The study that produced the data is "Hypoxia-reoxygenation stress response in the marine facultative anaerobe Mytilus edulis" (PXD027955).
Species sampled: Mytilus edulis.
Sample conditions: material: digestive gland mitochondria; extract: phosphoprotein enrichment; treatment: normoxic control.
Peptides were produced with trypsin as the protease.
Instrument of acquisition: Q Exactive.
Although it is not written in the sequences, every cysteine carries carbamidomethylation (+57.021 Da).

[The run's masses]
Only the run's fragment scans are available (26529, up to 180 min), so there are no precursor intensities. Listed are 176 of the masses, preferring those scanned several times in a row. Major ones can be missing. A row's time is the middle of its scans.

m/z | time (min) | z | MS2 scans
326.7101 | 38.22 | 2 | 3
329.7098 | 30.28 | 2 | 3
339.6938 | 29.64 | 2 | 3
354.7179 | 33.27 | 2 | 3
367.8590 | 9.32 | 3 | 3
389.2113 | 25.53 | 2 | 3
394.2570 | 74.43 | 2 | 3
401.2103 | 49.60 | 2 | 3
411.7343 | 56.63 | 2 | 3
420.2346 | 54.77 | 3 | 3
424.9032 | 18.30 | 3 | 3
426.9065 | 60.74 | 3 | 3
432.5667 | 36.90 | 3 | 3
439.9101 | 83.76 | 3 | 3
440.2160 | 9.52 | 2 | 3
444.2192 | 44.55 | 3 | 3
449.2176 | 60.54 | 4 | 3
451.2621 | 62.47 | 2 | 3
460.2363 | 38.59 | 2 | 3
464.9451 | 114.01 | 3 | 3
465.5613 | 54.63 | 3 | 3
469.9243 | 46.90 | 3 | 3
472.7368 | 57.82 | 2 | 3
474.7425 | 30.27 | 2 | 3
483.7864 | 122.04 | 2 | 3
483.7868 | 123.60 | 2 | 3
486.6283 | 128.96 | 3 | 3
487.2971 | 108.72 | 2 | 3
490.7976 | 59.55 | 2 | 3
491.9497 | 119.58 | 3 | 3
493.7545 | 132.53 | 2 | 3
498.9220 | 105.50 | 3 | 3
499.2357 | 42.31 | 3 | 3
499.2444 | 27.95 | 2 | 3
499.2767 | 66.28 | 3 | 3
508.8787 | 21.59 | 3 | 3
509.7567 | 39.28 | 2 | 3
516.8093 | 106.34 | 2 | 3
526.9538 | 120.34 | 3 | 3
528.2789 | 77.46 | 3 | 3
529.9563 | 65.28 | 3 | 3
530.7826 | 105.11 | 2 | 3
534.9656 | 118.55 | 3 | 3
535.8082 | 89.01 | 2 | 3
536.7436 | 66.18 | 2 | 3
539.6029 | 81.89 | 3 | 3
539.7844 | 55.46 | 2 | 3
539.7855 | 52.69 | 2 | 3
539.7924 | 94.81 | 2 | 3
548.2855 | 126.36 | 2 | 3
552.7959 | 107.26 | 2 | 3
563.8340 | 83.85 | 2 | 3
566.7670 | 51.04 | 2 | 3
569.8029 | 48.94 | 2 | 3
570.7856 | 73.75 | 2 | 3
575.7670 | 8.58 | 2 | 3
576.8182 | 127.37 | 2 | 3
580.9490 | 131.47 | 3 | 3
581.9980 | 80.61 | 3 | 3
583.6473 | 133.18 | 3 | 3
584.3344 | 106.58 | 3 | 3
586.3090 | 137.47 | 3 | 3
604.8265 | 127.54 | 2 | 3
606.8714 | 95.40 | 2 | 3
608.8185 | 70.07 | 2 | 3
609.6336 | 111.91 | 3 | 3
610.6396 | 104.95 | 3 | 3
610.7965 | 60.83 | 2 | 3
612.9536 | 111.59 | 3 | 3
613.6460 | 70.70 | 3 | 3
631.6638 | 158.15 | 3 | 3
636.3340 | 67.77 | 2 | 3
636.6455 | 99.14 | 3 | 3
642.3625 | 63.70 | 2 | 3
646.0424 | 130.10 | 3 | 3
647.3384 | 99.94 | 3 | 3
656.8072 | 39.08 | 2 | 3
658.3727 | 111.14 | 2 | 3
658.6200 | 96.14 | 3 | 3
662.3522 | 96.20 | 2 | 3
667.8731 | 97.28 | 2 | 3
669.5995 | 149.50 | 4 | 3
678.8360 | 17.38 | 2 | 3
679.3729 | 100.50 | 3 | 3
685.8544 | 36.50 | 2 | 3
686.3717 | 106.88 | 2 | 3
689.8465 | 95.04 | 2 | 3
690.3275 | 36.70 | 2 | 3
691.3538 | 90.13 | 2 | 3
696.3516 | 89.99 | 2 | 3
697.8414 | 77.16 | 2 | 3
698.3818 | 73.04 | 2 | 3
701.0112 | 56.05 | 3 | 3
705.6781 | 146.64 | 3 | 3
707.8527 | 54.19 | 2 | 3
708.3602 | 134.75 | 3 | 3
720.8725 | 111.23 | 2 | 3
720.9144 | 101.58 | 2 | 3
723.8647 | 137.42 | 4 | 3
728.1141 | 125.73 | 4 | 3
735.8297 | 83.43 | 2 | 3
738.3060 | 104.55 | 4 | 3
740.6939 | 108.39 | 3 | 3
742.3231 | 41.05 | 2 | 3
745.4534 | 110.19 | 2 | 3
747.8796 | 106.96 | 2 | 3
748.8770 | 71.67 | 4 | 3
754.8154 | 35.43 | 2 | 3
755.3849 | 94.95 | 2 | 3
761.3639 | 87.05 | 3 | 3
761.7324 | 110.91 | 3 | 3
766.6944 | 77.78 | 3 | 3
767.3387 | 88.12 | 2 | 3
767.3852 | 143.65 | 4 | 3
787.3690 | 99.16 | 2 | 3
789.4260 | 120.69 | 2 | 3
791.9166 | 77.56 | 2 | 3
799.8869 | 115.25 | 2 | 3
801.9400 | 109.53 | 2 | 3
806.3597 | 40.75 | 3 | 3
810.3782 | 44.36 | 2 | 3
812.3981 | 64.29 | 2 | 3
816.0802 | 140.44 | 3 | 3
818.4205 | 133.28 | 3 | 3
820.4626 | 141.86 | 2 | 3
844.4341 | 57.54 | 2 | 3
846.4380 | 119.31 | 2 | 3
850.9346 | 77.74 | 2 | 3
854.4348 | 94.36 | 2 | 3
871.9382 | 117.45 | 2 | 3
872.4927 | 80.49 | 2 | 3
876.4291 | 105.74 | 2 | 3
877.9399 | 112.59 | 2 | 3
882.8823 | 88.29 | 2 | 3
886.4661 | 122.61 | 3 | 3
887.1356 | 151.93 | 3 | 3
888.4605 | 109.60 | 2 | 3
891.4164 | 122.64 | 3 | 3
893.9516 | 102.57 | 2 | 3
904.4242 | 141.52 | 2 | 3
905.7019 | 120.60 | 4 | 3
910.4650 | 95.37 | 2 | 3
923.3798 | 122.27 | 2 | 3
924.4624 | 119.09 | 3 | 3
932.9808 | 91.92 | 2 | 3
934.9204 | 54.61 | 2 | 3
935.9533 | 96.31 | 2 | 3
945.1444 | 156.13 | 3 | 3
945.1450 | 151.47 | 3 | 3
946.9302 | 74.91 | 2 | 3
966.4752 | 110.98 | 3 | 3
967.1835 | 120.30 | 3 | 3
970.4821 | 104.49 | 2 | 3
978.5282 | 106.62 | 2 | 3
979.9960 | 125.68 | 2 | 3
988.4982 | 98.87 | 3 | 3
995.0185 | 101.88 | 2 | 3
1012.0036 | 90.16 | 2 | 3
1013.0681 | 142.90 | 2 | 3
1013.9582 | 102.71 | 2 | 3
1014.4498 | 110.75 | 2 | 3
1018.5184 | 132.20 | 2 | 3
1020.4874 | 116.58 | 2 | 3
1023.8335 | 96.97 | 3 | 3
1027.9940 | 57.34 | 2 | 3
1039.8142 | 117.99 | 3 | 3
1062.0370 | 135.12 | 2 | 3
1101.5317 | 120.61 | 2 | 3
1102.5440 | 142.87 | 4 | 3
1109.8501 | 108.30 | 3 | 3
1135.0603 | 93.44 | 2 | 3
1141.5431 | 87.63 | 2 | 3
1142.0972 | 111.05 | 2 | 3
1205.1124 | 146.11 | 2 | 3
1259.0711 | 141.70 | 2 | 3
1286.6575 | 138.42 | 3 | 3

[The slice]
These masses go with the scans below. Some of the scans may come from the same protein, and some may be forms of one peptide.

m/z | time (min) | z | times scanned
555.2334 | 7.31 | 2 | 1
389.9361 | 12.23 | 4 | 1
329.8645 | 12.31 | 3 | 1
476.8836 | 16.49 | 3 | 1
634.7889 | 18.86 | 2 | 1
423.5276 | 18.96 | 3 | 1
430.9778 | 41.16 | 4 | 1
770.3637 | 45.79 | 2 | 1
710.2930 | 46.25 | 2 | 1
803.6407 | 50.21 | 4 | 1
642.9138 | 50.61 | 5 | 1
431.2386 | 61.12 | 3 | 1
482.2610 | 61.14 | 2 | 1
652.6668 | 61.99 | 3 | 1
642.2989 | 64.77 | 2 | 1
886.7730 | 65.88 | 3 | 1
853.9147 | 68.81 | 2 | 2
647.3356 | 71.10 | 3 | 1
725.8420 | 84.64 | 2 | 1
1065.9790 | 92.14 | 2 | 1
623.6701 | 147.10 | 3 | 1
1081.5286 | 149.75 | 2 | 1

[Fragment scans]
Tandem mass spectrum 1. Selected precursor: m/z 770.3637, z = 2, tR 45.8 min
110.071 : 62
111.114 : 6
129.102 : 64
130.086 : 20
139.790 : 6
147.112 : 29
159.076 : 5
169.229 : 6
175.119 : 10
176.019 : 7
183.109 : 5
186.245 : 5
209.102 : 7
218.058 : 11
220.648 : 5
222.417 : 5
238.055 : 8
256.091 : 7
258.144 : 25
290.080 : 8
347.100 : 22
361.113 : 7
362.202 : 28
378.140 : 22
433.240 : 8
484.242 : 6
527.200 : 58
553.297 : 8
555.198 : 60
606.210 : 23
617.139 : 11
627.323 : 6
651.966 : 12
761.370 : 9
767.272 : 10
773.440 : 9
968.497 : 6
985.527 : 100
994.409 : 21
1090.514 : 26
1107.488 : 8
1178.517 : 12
Proposed peptide: GCEAHPDLNLASQK - confident
Peak assignments: 110.071 (immonium H), 129.102 (y1-H2O), 130.086 (y1-NH3), 147.112 (y1), 159.076 (int(AS)), 209.102 (int(AH)), 218.058 (b2), 258.144 (y2-NH3), 290.080 (int(CE)), 347.100 (b3), 361.113 (int(CEA)), 362.202 (y3), 433.240 (y4), 527.200 (a5), 553.297 (int(PDLNL)), 555.198 (b5), 767.272 (b7), 773.440 (y7), 968.497 (y9-NH3), 985.527 (y9), 994.409 (b9), 1107.488 (b10), 1178.517 (b11)

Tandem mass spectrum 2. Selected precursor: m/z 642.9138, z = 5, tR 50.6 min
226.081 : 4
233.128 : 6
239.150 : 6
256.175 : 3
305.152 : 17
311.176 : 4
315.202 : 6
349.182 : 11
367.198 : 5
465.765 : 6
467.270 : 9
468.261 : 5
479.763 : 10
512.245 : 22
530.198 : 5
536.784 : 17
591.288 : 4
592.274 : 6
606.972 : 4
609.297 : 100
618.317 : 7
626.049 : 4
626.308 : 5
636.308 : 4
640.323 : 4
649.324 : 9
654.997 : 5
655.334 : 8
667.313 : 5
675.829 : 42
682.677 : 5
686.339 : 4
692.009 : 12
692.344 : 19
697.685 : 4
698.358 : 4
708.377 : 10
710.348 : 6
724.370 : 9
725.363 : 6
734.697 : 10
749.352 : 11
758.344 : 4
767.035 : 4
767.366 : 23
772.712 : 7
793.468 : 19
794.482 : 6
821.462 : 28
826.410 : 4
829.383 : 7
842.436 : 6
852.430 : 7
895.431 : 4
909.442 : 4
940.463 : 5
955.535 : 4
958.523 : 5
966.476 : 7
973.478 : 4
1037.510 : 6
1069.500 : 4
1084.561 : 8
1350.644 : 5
Proposed peptide: VRPNPGSIHNYDPVRDQQQNQGTPYSSR - confident
Peak assignments: 239.150 (b2-NH3), 256.175 (b2), 305.152 (y5++), 311.176 (b6++), 349.182 (y3), 467.270 (b4), 479.763 (b9++), 512.245 (y4), 530.198 (int(HNYD)), 536.784 (b10++), 591.288 (y5-H2O), 592.274 (y5-NH3), 609.297 (y5), 618.317 (b11++), 649.324 (b17+++), 667.313 (b12-NH3++), 675.829 (b12++), 692.009 (b18+++), 692.344 (b18+++ iso1), 708.377 (b7), 710.348 (y6), 724.370 (int(PVRDQQ)), 734.697 (b19+++), 749.352 (y7-H2O), 767.366 (y7), 772.712 (b20+++), 793.468 (a8), 821.462 (b8), 895.431 (y8), 958.523 (b9), 973.478 (b17++), 1037.510 (b18++), 1350.644 (b12)

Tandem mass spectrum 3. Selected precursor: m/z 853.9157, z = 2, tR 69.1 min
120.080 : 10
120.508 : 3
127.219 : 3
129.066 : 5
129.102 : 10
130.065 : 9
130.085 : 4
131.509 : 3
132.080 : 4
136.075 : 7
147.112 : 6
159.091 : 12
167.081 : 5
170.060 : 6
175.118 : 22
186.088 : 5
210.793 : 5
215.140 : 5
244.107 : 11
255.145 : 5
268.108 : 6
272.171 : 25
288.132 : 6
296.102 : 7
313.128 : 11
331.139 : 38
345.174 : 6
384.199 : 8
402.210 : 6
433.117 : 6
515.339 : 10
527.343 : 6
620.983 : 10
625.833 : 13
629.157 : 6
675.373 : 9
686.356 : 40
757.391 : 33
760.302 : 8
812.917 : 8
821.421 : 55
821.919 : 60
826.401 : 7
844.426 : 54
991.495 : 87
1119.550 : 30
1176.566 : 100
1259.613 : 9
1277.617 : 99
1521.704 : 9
Proposed peptide: WGSVTGQFSAGTQQPR - confident
Peak assignments: 120.080 (immonium F), 129.066 (int(AG)), 159.091 (immonium W), 175.118 (y1), 186.088 (int(GQ)), 244.107 (b2), 255.145 (y2-NH3), 272.171 (y2), 313.128 (b3-H2O), 331.139 (b3), 345.174 (int(GSVT)), 686.356 (y6), 757.391 (y7), 844.426 (y8), 991.495 (y9), 1119.550 (y10), 1176.566 (y11), 1259.613 (y12-H2O), 1277.617 (y12)

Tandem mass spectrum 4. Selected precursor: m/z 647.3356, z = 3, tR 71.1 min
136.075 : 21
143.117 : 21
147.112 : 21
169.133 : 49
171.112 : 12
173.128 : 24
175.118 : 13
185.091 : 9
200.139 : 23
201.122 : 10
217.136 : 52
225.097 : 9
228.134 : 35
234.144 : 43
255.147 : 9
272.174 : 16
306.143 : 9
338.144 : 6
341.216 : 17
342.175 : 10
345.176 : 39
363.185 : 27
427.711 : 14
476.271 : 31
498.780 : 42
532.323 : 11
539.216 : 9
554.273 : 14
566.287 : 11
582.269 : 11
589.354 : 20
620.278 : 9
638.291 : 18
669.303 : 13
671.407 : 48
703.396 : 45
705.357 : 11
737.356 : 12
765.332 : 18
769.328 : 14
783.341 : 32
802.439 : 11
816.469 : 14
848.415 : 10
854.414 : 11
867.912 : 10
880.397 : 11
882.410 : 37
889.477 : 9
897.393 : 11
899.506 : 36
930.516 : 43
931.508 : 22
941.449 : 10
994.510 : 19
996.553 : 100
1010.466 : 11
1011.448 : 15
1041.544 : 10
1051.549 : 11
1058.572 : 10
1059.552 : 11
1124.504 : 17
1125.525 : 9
Proposed peptide: IMEAHSNVQNLNLIESK - confident
Peak assignments: 147.112 (y1), 217.136 (a2), 234.144 (y2), 338.144 (int(EAH)), 341.216 (int(LNL)), 342.175 (int(NVQ)), 345.176 (y3-H2O), 363.185 (y3), 476.271 (y4), 554.273 (a5), 582.269 (b5), 589.354 (y5), 669.303 (b6), 703.396 (y6), 765.332 (b7-H2O), 783.341 (b7), 816.469 (y7), 854.414 (a8), 882.410 (b8), 930.516 (y8), 1010.466 (b9), 1041.544 (y9-NH3), 1058.572 (y9), 1124.504 (b10)

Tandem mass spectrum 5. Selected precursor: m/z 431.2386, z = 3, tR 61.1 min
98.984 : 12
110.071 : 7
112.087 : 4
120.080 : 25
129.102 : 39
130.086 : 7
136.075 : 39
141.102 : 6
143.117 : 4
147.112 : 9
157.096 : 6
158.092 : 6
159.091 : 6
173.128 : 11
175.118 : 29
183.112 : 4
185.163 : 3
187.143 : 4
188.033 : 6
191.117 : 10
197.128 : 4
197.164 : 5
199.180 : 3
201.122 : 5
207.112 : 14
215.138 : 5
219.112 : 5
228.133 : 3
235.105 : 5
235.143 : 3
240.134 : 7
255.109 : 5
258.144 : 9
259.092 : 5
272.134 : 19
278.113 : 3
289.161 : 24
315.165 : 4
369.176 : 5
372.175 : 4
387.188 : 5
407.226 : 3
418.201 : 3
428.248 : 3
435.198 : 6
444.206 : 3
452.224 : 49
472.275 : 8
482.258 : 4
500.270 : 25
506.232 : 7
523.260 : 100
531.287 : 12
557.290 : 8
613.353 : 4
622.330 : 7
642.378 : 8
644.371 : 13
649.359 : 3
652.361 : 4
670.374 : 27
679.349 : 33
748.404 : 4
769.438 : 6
Proposed peptide: KEEILGVAYNR - confident
Peak assignments: 112.087 (immonium R-NH3), 129.102 (int(GV-CO)), 136.075 (immonium Y), 157.096 (int(GV)), 158.092 (y1-NH3), 175.118 (y1), 207.112 (int(AY-CO)), 228.133 (int(GVA)), 235.105 (int(AY)), 240.134 (b2-H2O), 258.144 (b2), 259.092 (int(EE)), 272.134 (y2-NH3), 278.113 (int(YN)), 289.161 (y2), 369.176 (b3-H2O), 372.175 (int(EEI)), 387.188 (b3), 435.198 (y3-NH3), 452.224 (y3), 472.275 (a4), 482.258 (b4-H2O), 500.270 (b4), 506.232 (y4-NH3), 523.260 (y4), 613.353 (b5), 622.330 (y5), 642.378 (a6), 652.361 (b6-H2O), 670.374 (b6), 679.349 (y6), 769.438 (b7)

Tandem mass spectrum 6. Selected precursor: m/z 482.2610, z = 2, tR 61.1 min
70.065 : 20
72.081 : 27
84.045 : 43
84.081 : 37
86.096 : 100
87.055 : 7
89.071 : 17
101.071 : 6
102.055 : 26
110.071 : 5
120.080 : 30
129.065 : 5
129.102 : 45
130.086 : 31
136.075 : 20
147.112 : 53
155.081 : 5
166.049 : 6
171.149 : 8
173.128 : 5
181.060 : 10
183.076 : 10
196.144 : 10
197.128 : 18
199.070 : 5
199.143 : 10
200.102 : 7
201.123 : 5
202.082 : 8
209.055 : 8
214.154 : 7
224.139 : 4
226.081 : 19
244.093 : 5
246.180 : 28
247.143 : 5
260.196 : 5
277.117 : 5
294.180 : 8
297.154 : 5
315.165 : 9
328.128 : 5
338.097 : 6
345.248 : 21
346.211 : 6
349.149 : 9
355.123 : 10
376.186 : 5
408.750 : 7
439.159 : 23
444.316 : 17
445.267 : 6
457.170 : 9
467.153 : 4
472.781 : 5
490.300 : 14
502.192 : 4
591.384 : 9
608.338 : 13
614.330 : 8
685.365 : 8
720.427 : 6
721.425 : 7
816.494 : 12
Proposed peptide: ENEFVVVK - confident
Peak assignments: 72.081 (immonium V), 84.045 (immonium E-H2O), 84.081 (immonium K-NH3), 87.055 (immonium N), 102.055 (a1), 120.080 (immonium F), 129.102 (y1-H2O), 130.086 (y1-NH3), 147.112 (y1), 226.081 (b2-H2O), 244.093 (b2), 246.180 (y2), 345.248 (y3), 346.211 (int(FVV)), 355.123 (b3-H2O), 376.186 (int(EFV)), 444.316 (y4), 502.192 (b4-H2O), 591.384 (y5), 720.427 (y6)

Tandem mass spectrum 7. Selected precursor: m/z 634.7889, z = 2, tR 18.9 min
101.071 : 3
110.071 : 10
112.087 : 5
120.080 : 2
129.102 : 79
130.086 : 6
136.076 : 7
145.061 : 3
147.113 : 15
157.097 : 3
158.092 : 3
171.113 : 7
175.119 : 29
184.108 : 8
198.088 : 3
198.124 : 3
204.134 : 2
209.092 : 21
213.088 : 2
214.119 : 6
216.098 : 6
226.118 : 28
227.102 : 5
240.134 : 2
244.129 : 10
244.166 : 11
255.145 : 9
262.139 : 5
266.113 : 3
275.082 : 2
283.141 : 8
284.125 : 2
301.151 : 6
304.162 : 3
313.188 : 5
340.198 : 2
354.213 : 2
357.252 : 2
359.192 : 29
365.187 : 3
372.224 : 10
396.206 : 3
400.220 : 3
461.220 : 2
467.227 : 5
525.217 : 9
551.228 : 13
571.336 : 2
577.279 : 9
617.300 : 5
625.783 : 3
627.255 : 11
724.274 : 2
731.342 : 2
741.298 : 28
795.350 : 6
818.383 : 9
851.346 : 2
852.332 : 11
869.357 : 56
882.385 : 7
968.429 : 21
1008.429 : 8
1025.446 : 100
Proposed peptide: DKGVQNCYER - confident
Peak assignments: 101.071 (immonium Q), 112.087 (immonium R-NH3), 129.102 (int(GV-CO)), 136.076 (immonium Y), 157.097 (int(GV)), 158.092 (y1-NH3), 175.119 (y1), 226.118 (b2-H2O), 227.102 (b2-NH3), 244.129 (b2), 275.082 (int(NC)), 283.141 (b3-H2O), 284.125 (b3-NH3), 301.151 (b3), 304.162 (y2), 372.224 (a4), 400.220 (b4), 467.227 (y3), 577.279 (y9++), 625.783 (precursor-H2O++), 627.255 (y4), 724.274 (y5-NH3), 741.298 (y5), 851.346 (y6-H2O), 852.332 (y6-NH3), 869.357 (y6), 968.429 (y7), 1008.429 (y8-NH3), 1025.446 (y8)

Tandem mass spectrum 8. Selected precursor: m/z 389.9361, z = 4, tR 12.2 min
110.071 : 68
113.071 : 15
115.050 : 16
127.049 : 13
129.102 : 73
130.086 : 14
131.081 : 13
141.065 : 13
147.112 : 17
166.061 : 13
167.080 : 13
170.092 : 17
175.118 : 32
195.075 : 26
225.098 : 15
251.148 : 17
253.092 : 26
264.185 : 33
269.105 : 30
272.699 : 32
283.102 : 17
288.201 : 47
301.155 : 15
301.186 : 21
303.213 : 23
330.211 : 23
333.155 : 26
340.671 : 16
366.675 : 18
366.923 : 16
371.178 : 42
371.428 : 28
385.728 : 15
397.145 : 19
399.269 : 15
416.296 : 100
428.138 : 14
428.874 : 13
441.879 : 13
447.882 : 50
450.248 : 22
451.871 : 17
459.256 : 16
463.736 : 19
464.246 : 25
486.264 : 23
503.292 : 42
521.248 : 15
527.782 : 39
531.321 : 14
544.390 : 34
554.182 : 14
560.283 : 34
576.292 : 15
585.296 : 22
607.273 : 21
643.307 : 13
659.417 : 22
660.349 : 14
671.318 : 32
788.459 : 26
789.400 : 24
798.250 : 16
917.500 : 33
Proposed peptide: GGTGDDHEEDKLRK - confident
Peak assignments: 110.071 (immonium H), 115.050 (b2), 129.102 (y1-H2O), 130.086 (y1-NH3), 147.112 (y1), 225.098 (int(DH-CO)), 253.092 (int(DH)), 264.185 (y4-NH3++), 272.699 (y4++), 303.213 (y2), 330.211 (y5++), 385.728 (y6-H2O++), 399.269 (y3-NH3), 416.296 (y3), 428.874 (y10+++), 447.882 (y11+++), 450.248 (y7-H2O++), 459.256 (y7++), 527.782 (y8++), 544.390 (y4), 576.292 (y9-H2O++), 585.296 (y9++), 659.417 (y5), 671.318 (y11++), 788.459 (y6), 917.500 (y7)

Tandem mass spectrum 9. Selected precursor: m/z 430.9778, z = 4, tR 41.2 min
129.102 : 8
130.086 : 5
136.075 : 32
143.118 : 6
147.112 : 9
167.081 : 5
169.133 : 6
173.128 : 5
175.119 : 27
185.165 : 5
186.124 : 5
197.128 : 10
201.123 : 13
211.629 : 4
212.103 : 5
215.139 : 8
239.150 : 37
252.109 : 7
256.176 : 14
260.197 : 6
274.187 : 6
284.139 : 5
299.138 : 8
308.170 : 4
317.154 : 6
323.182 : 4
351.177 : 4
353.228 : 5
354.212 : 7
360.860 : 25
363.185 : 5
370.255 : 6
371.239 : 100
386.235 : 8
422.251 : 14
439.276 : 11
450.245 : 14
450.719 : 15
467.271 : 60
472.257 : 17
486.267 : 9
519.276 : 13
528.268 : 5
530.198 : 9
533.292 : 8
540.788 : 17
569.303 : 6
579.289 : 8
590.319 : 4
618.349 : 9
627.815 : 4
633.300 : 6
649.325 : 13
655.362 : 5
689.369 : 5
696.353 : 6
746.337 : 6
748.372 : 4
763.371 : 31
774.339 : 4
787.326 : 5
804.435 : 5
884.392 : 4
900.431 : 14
Proposed peptide: VRPNPGSIHNYDPVR - confident
Peak assignments: 136.075 (immonium Y), 169.133 (int(PV-CO)), 173.128 (int(SI-CO)), 175.119 (y1), 186.124 (y3++), 197.128 (int(PV)), 201.123 (int(SI)), 212.103 (int(PN)), 239.150 (b2-NH3), 252.109 (int(HN)), 256.176 (b2), 274.187 (y2), 353.228 (b3), 354.212 (y3-NH3), 371.239 (y3), 439.276 (a4), 450.245 (b4-NH3), 450.719 (y7++), 467.271 (b4), 486.267 (y4), 528.268 (b10-NH3++), 530.198 (int(HNYD)), 579.289 (y10++), 627.815 (y11++), 649.325 (y5), 763.371 (y6), 804.435 (b8-NH3), 900.431 (y7)

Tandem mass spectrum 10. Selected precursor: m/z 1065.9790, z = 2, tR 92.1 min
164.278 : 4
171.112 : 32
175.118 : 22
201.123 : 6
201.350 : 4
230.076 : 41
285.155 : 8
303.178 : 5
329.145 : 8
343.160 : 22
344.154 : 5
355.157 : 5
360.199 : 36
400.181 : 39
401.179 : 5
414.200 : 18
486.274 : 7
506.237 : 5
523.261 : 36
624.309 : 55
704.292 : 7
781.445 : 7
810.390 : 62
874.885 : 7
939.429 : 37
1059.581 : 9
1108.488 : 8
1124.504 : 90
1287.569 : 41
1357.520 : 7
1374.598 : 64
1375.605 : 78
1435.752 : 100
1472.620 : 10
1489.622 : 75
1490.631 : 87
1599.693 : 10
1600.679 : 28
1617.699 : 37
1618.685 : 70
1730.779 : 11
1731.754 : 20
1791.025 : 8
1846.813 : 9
Proposed peptide: unidentified
A peptide near this m/z would explain some peaks: AVNDLQDSYGQEWTYGQR (2+, m/z 1065.48): 171.112 (b2), 175.118 (y1), 285.155 (b3), 303.178 (y2), 360.199 (y3), 400.181 (b4), 523.261 (y4), 624.309 (y5), 810.390 (y6), 939.429 (y7), 1287.569 (y10), 1374.598 (y11), 1617.699 (y13), 1730.779 (y14)

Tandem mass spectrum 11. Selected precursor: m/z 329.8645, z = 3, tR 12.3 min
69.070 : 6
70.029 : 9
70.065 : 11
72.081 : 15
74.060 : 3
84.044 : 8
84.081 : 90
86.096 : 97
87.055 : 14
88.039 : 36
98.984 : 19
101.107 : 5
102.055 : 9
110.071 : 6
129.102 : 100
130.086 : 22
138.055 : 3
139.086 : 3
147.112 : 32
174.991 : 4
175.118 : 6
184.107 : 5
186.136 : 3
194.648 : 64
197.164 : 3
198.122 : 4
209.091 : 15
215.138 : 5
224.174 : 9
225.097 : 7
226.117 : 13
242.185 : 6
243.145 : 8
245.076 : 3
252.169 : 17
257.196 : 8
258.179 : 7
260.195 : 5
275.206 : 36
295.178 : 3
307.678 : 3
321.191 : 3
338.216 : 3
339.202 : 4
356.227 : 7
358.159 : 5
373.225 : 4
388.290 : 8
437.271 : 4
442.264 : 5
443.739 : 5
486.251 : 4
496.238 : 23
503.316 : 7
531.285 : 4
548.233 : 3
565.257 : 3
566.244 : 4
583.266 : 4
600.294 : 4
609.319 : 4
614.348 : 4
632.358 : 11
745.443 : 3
Proposed peptide: NKIEDIKK - confident
Peak assignments: 74.060 (y1++), 84.044 (immonium E-H2O), 84.081 (immonium K-NH3), 86.096 (immonium L/I), 87.055 (a1), 88.039 (immonium D), 101.107 (immonium K), 102.055 (immonium E), 129.102 (y1-H2O), 130.086 (y1-NH3), 147.112 (y1), 186.136 (y3-NH3++), 194.648 (y3++), 226.117 (b2-NH3), 242.185 (int(KI)), 243.145 (b2), 245.076 (int(ED)), 257.196 (y2-H2O), 258.179 (y2-NH3), 275.206 (y2), 307.678 (y5-H2O++), 338.216 (b3-H2O), 339.202 (b3-NH3), 356.227 (b3), 358.159 (int(IED)), 373.225 (y6++), 388.290 (y3), 437.271 (y7++), 486.251 (int(KIED)), 503.316 (y4), 583.266 (b5-NH3), 600.294 (b5), 614.348 (y5-H2O), 632.358 (y5), 745.443 (y6)

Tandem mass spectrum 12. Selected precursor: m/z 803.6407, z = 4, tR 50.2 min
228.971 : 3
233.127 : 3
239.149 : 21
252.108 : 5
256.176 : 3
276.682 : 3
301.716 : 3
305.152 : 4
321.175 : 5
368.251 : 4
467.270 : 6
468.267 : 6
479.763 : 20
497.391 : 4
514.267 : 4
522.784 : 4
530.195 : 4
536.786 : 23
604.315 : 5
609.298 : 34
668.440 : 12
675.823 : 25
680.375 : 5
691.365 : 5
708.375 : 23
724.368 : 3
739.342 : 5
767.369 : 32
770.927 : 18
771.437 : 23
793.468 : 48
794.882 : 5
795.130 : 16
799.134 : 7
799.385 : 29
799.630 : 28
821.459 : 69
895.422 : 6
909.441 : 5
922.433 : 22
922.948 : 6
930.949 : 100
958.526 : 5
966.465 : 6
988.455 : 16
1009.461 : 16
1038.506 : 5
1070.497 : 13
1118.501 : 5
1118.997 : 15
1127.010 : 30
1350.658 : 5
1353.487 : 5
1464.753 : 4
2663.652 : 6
Proposed peptide: VRPNPGSIHNYDPVRDQQQNQGTPYSSR selected as M+1 - confident
Peak assignments: 239.149 (b2-NH3), 252.108 (int(HN)), 256.176 (b2), 305.152 (y5++), 467.270 (b4), 479.763 (b9++), 530.195 (int(HNYD)), 536.786 (b10++), 604.315 (b6-NH3), 609.298 (y5), 675.823 (b12++), 708.375 (b7), 724.368 (int(PVRDQQ)), 767.369 (y7), 793.468 (a8), 799.134 (precursor-NH3++++), 799.385 (precursor-NH3++++ iso1), 799.630 (precursor-NH3++++ iso2), 821.459 (b8), 895.422 (y8), 909.441 (b16++), 922.433 (y16-NH3++), 930.949 (y16++), 958.526 (b9), 988.455 (y17++), 1009.461 (y9), 1118.501 (y19-NH3++), 1118.997 (y19-NH3++ iso1), 1127.010 (y19++), 1350.658 (b12)

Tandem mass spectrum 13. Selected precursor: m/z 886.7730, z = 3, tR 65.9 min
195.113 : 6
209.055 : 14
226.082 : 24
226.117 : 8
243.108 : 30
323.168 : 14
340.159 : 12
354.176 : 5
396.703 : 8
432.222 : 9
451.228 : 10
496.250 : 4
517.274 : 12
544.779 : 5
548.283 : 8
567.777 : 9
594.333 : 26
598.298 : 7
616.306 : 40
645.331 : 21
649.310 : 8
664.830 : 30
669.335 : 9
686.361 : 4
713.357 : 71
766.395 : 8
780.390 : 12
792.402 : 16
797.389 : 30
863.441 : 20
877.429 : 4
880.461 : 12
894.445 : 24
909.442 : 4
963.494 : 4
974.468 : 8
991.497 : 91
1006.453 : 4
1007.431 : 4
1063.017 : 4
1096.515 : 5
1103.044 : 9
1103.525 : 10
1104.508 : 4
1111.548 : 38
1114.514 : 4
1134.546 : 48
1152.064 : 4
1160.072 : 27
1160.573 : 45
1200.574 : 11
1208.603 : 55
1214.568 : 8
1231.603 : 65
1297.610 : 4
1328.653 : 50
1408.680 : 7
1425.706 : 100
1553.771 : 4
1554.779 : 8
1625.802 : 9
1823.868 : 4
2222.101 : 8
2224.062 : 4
Proposed peptide: NQPPPPQQFAQPPPPQEADRFSGK - confident
Peak assignments: 195.113 (int(PP)), 226.082 (b2-NH3), 226.117 (int(QP)), 243.108 (b2), 323.168 (int(QPP)), 340.159 (b3), 354.176 (int(PQQ)), 451.228 (int(PPQQ)), 517.274 (int(PPPPQ)), 548.283 (int(PPPQQ)), 567.777 (y10++), 594.333 (y5), 598.298 (int(PPQQF)), 616.306 (y11++), 645.331 (int(PPPPQQ)), 664.830 (y12++), 669.335 (int(PPQQFA)), 713.357 (y13++), 780.390 (y7), 877.429 (y16-H2O++), 909.442 (y8), 1063.017 (y19++), 1103.044 (y20-NH3++), 1111.548 (y20++), 1134.546 (y10), 1160.072 (y21++), 1160.573 (y21++ iso1), 1208.603 (y22++), 1214.568 (y11-NH3), 1231.603 (y11), 1328.653 (y12), 1408.680 (y13-NH3), 1425.706 (y13), 1553.771 (y14), 2222.101 (y20)

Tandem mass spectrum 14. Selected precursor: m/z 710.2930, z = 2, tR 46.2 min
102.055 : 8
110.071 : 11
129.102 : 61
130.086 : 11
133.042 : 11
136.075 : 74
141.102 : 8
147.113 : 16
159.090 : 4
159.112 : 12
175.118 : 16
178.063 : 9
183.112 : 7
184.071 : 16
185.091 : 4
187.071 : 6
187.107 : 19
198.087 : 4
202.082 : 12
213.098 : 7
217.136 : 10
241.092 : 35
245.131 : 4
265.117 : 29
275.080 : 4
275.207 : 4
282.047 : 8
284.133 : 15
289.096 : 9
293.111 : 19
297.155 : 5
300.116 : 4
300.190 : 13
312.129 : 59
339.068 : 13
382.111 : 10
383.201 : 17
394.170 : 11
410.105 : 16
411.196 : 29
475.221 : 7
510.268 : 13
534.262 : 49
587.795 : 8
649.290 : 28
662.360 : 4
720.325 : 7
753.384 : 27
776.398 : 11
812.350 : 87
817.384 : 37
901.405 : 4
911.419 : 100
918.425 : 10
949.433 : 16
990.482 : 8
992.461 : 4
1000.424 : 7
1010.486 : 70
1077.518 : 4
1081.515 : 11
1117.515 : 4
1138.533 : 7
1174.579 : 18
Proposed peptide: NS[Phospho]GAVVYDSNTGR - fairly confident
Peak assignments: 136.075 (immonium Y), 175.118 (y1), 184.071 (b2-H3PO4), 202.082 (int(SN)), 241.092 (b3-H3PO4), 282.047 (b2), 312.129 (b4-H3PO4), 339.068 (b3), 382.111 (a4), 410.105 (b4), 411.196 (b5-H3PO4), 510.268 (b6-H3PO4), 534.262 (y5), 649.290 (y6), 812.350 (y7), 911.419 (y8), 1010.486 (y9), 1081.515 (y10)

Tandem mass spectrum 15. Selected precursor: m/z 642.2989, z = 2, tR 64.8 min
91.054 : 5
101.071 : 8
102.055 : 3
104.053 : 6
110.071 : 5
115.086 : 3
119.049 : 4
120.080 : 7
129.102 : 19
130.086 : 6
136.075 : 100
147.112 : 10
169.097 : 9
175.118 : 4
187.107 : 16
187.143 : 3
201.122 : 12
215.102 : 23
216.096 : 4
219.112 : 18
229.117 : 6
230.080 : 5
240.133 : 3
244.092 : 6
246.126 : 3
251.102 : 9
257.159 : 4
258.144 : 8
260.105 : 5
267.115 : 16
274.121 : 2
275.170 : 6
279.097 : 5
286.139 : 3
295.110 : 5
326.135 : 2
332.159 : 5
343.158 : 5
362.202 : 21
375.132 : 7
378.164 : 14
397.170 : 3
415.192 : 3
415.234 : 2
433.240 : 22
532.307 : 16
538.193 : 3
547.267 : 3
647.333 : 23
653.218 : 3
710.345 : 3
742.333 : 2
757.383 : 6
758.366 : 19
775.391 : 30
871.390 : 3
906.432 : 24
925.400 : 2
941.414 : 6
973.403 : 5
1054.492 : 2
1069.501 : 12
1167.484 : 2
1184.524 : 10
Proposed peptide: VDYMQDVASQK - confident
Peak assignments: 101.071 (immonium Q), 104.053 (immonium M), 129.102 (y1-H2O), 130.086 (y1-NH3), 136.075 (immonium Y), 147.112 (y1), 187.107 (a2), 215.102 (b2), 216.096 (int(SQ)), 244.092 (int(QD)), 251.102 (int(DY-CO)), 257.159 (y2-H2O), 258.144 (y2-NH3), 260.105 (int(MQ)), 267.115 (int(YM-CO)), 275.170 (y2), 279.097 (int(DY)), 286.139 (int(DVA)), 295.110 (int(YM)), 343.158 (int(QDV)), 362.202 (y3), 375.132 (int(MQD)), 378.164 (b3), 433.240 (y4), 532.307 (y5), 538.193 (int(DYMQ)), 647.333 (y6), 757.383 (y7-H2O), 758.366 (y7-NH3), 775.391 (y7), 906.432 (y8), 1069.501 (y9), 1167.484 (y10-NH3), 1184.524 (y10)

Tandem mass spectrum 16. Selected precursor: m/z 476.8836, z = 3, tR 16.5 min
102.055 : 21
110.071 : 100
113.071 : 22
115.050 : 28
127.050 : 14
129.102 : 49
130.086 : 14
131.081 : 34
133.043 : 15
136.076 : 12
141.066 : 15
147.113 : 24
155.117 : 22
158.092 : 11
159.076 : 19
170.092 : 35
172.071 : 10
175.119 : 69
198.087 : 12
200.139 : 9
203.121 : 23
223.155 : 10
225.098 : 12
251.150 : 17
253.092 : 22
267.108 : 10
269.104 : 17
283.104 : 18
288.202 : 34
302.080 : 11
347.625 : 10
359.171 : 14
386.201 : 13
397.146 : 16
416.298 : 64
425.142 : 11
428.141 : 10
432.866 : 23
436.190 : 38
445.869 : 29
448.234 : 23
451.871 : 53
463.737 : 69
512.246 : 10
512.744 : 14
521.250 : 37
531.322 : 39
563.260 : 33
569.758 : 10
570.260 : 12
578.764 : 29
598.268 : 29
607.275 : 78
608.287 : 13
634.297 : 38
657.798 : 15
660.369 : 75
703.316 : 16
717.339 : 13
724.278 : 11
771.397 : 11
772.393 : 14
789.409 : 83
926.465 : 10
Relative to scan 8, this peptide measures about 128.09 Da lighter. The peaks in common include that scan's b2. Moved by the same mass: that scan's y3 to 288.202 (y2 here), y4 to 416.298 (y3 here), y5 to 531.322 (y4 here), y6 to 660.369 (y5 here), y7 to 789.409 (y6 here).
Proposed peptide: GGTGDDHEEDKLR - confident
Peak assignments: 102.055 (immonium E), 110.071 (immonium H), 115.050 (b2), 131.081 (int(GT-CO)), 141.066 (int(GT-H2O)), 158.092 (y1-NH3), 159.076 (int(GT)), 175.119 (y1), 198.087 (b3-H2O), 200.139 (y3-NH3++), 225.098 (int(DH-CO)), 253.092 (int(DH)), 267.108 (int(HE)), 288.202 (y2), 386.201 (y6-H2O++), 416.298 (y3), 425.142 (int(GDDH)), 463.737 (y7++), 512.246 (y8-H2O++), 521.250 (y8++), 531.322 (y4), 569.758 (y9-H2O++), 570.260 (y9-H2O++ iso1), 578.764 (y9++), 598.268 (y10-H2O++), 607.275 (y10++), 657.798 (y11++), 660.369 (y5), 771.397 (y6-H2O), 789.409 (y6), 926.465 (y7)

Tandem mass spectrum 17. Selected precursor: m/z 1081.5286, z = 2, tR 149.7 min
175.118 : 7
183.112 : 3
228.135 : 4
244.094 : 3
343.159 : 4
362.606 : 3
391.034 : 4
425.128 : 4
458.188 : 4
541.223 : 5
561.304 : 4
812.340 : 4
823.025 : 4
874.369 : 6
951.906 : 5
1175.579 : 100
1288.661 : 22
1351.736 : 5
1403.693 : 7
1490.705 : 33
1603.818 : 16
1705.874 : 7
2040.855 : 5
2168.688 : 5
Proposed peptide: VGADDTLSDIPTEWTSWLR - confident
Peak assignments: 175.118 (y1), 228.135 (b3), 244.094 (int(GAD)), 343.159 (b4), 458.188 (b5), 541.223 (b6-H2O), 561.304 (y4), 874.369 (b9), 1175.579 (y9), 1288.661 (y10), 1403.693 (y11), 1490.705 (y12), 1603.818 (y13)

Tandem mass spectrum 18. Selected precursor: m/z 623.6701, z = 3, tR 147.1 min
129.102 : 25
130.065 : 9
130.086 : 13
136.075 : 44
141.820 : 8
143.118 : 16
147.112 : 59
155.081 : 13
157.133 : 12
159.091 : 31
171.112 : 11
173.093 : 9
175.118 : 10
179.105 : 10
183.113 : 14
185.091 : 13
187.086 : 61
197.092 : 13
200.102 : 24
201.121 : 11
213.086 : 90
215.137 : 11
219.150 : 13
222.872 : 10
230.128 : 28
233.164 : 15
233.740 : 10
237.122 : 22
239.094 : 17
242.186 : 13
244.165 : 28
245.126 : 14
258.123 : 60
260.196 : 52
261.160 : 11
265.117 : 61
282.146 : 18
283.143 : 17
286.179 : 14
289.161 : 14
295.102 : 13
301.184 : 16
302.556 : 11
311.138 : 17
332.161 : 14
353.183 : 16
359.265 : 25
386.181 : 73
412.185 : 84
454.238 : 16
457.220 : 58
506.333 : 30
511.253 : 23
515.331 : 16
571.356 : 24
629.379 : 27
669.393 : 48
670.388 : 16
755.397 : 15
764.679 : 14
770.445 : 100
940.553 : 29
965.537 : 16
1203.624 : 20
Proposed peptide: AWQALPDFGITYFVIK - confident
Peak assignments: 129.102 (y1-H2O), 130.086 (y1-NH3), 136.075 (immonium Y), 147.112 (y1), 159.091 (immonium W), 230.128 (a2), 242.186 (y2-H2O), 258.123 (b2), 260.196 (y2), 359.265 (y3), 386.181 (b3), 412.185 (int(TYF)), 457.220 (b4), 506.333 (y4), 511.253 (int(TYFV)), 669.393 (y5), 770.445 (y6), 940.553 (y8)

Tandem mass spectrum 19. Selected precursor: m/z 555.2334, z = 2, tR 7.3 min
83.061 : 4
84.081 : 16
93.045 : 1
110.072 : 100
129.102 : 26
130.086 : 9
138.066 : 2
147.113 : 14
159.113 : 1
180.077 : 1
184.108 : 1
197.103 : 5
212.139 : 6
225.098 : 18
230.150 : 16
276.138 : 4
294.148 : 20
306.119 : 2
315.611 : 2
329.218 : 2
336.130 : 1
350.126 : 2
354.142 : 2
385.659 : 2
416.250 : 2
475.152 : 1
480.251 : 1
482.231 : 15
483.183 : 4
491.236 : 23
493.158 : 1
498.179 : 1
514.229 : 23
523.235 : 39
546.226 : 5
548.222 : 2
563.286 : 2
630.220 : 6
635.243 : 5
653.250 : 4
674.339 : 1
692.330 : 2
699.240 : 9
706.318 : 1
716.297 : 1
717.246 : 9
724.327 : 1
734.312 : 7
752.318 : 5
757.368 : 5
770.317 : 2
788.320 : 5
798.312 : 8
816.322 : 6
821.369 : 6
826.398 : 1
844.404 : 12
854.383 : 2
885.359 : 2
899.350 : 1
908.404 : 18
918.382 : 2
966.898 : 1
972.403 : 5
Proposed peptide: HSEEM[Oxidation]SVM[Oxidation]K - confident
Peak assignments: 84.081 (immonium K-NH3), 110.072 (immonium H), 129.102 (y1-H2O), 130.086 (y1-NH3), 147.113 (y1), 197.103 (a2), 225.098 (b2), 230.150 (y2-CH4SO), 276.138 (y2-H2O), 294.148 (y2), 315.611 (b5++), 329.218 (y3-CH4SO), 336.130 (b3-H2O), 350.126 (b6-H2O++), 354.142 (b3), 416.250 (y4-CH4SO), 480.251 (y4), 483.183 (b4), 493.158 (int(SEEM[Oxidation])), 523.235 (precursor-CH4SO++), 546.226 (precursor-H2O++), 563.286 (y5-CH4SO), 630.220 (b5), 653.250 (b6-CH4SO), 692.330 (y6-CH4SO), 699.240 (b6-H2O), 717.246 (b6), 752.318 (b7-CH4SO), 788.320 (a7), 798.312 (b7-H2O), 816.322 (b7), 821.369 (y7-CH4SO), 885.359 (y7), 908.404 (y8-CH4SO), 972.403 (y8)

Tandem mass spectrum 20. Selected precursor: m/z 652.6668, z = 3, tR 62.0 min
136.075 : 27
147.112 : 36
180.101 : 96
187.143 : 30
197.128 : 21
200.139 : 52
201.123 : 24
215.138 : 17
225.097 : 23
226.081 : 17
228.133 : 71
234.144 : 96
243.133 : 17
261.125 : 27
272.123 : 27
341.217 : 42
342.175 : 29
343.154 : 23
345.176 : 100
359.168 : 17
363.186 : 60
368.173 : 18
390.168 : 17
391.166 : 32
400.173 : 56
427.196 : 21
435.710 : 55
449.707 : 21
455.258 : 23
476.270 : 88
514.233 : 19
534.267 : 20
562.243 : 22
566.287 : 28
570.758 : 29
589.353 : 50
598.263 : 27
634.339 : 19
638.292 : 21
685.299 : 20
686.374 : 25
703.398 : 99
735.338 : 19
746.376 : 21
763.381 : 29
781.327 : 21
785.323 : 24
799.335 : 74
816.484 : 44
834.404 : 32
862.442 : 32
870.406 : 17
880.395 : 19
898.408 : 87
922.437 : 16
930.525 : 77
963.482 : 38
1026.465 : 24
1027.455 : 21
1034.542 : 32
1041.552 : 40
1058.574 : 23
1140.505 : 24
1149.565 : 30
Compared with scan 4, the neutral mass is about 15.99 Da heavier. Recurring here: that scan's y2, y3, y4, y5, y6, y7, y8 and y9. Shifted by that mass: scan 4's b5 to 598.263, b6 to 685.299, b7 to 799.335, b8 to 898.408, b9 to 1026.465.
Proposed peptide: IM[Oxidation]EAHSNVQNLNLIESK - confident
Peak assignments: 147.112 (y1), 197.128 (b2-CH4SO), 200.139 (int(VQ-CO)), 215.138 (int(IE-CO)), 225.097 (int(HS)), 228.133 (int(VQ)), 234.144 (y2), 243.133 (int(IE)), 261.125 (b2), 341.217 (int(LNL)), 342.175 (int(NVQ)), 343.154 (b6++), 345.176 (y3-H2O), 363.186 (y3), 390.168 (b3), 391.166 (b7-H2O++), 400.173 (b7++), 449.707 (b8++), 455.258 (int(VQNL)), 476.270 (y4), 534.267 (b5-CH4SO), 562.243 (b10-NH3++), 570.758 (b10++), 589.353 (y5), 598.263 (b5), 685.299 (b6), 686.374 (y6-NH3), 703.398 (y6), 735.338 (b7-CH4SO), 781.327 (b7-H2O), 799.335 (b7), 816.484 (y7), 834.404 (b8-CH4SO), 870.406 (a8), 880.395 (b8-H2O), 898.408 (b8), 930.525 (y8), 1026.465 (b9), 1041.552 (y9-NH3), 1058.574 (y9), 1140.505 (b10)

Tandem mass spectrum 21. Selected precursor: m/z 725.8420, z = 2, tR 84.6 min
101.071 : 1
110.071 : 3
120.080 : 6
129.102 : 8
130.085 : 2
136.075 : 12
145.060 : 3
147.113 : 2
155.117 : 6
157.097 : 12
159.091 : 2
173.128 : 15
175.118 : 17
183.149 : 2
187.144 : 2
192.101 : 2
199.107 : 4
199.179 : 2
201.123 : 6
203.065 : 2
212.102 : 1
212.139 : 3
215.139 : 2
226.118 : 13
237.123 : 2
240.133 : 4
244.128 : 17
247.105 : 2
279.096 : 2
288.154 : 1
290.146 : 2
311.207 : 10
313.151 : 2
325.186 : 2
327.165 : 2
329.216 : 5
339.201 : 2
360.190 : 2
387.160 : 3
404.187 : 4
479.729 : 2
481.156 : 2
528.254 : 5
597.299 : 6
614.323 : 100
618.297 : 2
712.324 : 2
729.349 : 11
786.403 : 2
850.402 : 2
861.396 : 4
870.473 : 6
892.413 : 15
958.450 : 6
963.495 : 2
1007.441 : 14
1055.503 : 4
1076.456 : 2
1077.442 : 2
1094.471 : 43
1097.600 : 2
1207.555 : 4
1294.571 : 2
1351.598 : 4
Proposed peptide: VGSISDYDPINDR - confident
Peak assignments: 129.102 (a2), 136.075 (immonium Y), 145.060 (int(GS)), 157.097 (b2), 173.128 (int(SI-CO)), 175.118 (y1), 201.123 (int(SI)), 203.065 (int(SD)), 226.118 (b3-H2O), 244.128 (b3), 279.096 (int(DY)), 288.154 (int(SIS)), 290.146 (y2), 325.186 (int(PIN)), 339.201 (b4-H2O), 387.160 (y3-NH3), 404.187 (y3), 481.156 (int(SDYD)), 597.299 (y5-NH3), 614.323 (y5), 712.324 (y6-NH3), 729.349 (y6), 892.413 (y7), 1007.441 (y8), 1076.456 (y9-H2O), 1077.442 (y9-NH3), 1094.471 (y9), 1207.555 (y10), 1351.598 (y12)
Likely interfering peptide: YTLVKPNSGCPPGWAEGWR (3+, m/z 725.69): 618.297 (y5), 861.396 (y7), 958.450 (y8), 1055.503 (y9)

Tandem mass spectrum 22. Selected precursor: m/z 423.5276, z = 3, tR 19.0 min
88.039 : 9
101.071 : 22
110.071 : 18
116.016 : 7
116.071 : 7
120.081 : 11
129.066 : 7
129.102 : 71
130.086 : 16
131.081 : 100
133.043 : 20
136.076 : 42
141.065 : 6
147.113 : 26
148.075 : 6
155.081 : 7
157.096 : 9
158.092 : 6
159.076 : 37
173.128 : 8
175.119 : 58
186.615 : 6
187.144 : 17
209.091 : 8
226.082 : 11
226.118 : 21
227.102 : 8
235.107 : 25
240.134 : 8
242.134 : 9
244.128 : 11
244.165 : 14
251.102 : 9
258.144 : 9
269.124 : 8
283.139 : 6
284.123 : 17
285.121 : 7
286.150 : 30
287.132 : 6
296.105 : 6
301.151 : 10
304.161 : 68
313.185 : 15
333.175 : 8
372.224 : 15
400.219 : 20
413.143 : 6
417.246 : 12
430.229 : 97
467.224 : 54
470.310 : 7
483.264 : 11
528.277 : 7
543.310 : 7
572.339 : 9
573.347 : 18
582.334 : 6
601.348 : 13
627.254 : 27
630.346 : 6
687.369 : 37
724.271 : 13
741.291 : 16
Same neutral mass as scan 7, in a different charge state and at about the same time. Shared peaks include scan 7's b2, b3, b4, y1, y2, y3, y4 and y5.
Proposed peptide: DKGVQNCYER - confident
Peak assignments: 88.039 (a1), 101.071 (immonium Q), 133.043 (immonium C(cam)), 136.076 (immonium Y), 158.092 (y1-NH3), 175.119 (y1), 226.118 (b2-H2O), 227.102 (b2-NH3), 244.128 (b2), 283.139 (b3-H2O), 284.123 (b3-NH3), 286.150 (y2-H2O), 287.132 (y2-NH3), 301.151 (b3), 304.161 (y2), 372.224 (a4), 400.219 (b4), 467.224 (y3), 528.277 (b5), 627.254 (y4), 724.271 (y5-NH3), 741.291 (y5)

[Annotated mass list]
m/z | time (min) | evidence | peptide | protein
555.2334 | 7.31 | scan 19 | HSEEM[Oxidation]SVM[Oxidation]K | FERMT2 (A0A8S3PYD6)
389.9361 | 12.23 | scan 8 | GGTGDDHEEDKLRK | Guanine nucleotide-binding protein G(s) subunit alpha (A0A8S3PWI3)
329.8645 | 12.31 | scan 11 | NKIEDIKK | Guanine nucleotide-binding protein G(s) subunit alpha (A0A8S3PWI3)
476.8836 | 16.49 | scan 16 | GGTGDDHEEDKLR | Guanine nucleotide-binding protein G(s) subunit alpha (A0A8S3PWI3)
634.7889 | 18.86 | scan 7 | DKGVQNCYER | Guanine nucleotide-binding protein G(s) subunit alpha (A0A8S3PWI3)
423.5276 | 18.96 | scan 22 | DKGVQNCYER | Guanine nucleotide-binding protein G(s) subunit alpha (A0A8S3PWI3)
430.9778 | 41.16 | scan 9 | VRPNPGSIHNYDPVR | LIM and SH3 domain protein Lasp,LIM zinc-binding domain-containing Nebulette,LIM and SH3 domain protein 1 (A0A8S3SQT2)
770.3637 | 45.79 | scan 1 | GCEAHPDLNLASQK | FERMT2 (A0A8S3PYD6)
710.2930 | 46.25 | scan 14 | NS[Phospho]GAVVYDSNTGR | LIM and SH3 domain protein Lasp,LIM zinc-binding domain-containing Nebulette,LIM and SH3 domain protein 1 (A0A8S3SQT2)
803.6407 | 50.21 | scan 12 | VRPNPGSIHNYDPVRDQQQNQGTPYSSR selected as M+1 | LIM and SH3 domain protein Lasp,LIM zinc-binding domain-containing Nebulette,LIM and SH3 domain protein 1 (A0A8S3SQT2)
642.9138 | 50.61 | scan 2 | VRPNPGSIHNYDPVRDQQQNQGTPYSSR | LIM and SH3 domain protein Lasp,LIM zinc-binding domain-containing Nebulette,LIM and SH3 domain protein 1 (A0A8S3SQT2)
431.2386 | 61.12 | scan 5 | KEEILGVAYNR | FERMT2 (A0A8S3PYD6)
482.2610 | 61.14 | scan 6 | ENEFVVVK | FERMT2 (A0A8S3PYD6)
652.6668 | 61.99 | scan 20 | IM[Oxidation]EAHSNVQNLNLIESK | FERMT2 (A0A8S3PYD6)
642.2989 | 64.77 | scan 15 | VDYMQDVASQK | Guanine nucleotide-binding protein G(s) subunit alpha (A0A8S3PWI3)
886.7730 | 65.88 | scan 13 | NQPPPPQQFAQPPPPQEADRFSGK | LIM and SH3 domain protein Lasp,LIM zinc-binding domain-containing Nebulette,LIM and SH3 domain protein 1 (A0A8S3SQT2)
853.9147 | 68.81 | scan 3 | WGSVTGQFSAGTQQPR | LIM and SH3 domain protein Lasp,LIM zinc-binding domain-containing Nebulette,LIM and SH3 domain protein 1 (A0A8S3SQT2)
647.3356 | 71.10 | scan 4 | IMEAHSNVQNLNLIESK | FERMT2 (A0A8S3PYD6)
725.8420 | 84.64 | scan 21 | VGSISDYDPINDR | LIM and SH3 domain protein Lasp,LIM zinc-binding domain-containing Nebulette,LIM and SH3 domain protein 1 (A0A8S3SQT2)
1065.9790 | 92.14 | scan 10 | unlabelled | -
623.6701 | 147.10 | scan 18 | AWQALPDFGITYFVIK | FERMT2 (A0A8S3PYD6)
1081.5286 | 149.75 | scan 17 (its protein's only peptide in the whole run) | VGADDTLSDIPTEWTSWLR | NDUFAF2 (A0A8S3RDN3) (rests on one peptide)

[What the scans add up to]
- Scans 1, 4, 5, 6, 18, 19 and 20: 6 peptides of FERMT2 (MEDL_4522, A0A8S3PYD6). These scans cover residues 123-131, 281-288, 445-458, 532-548, 554-569 and 575-585 of its 672 residues.
- Scans 2, 3, 9, 12, 13, 14 and 21: 6 peptides of LIM and SH3 domain protein Lasp,LIM zinc-binding domain-containing Nebulette,LIM and SH3 domain protein 1 (MEDL_34503, A0A8S3SQT2). These scans cover residues 207-247 and 257-309 of its 354 residues.
- Scans 7, 8, 11, 15, 16 and 22: 5 peptides of Guanine nucleotide-binding protein G(s) subunit alpha (MEDL_2526, A0A8S3PWI3). These scans cover residues 8-21, 76-83, 114-124 and 142-151 of its 193 residues.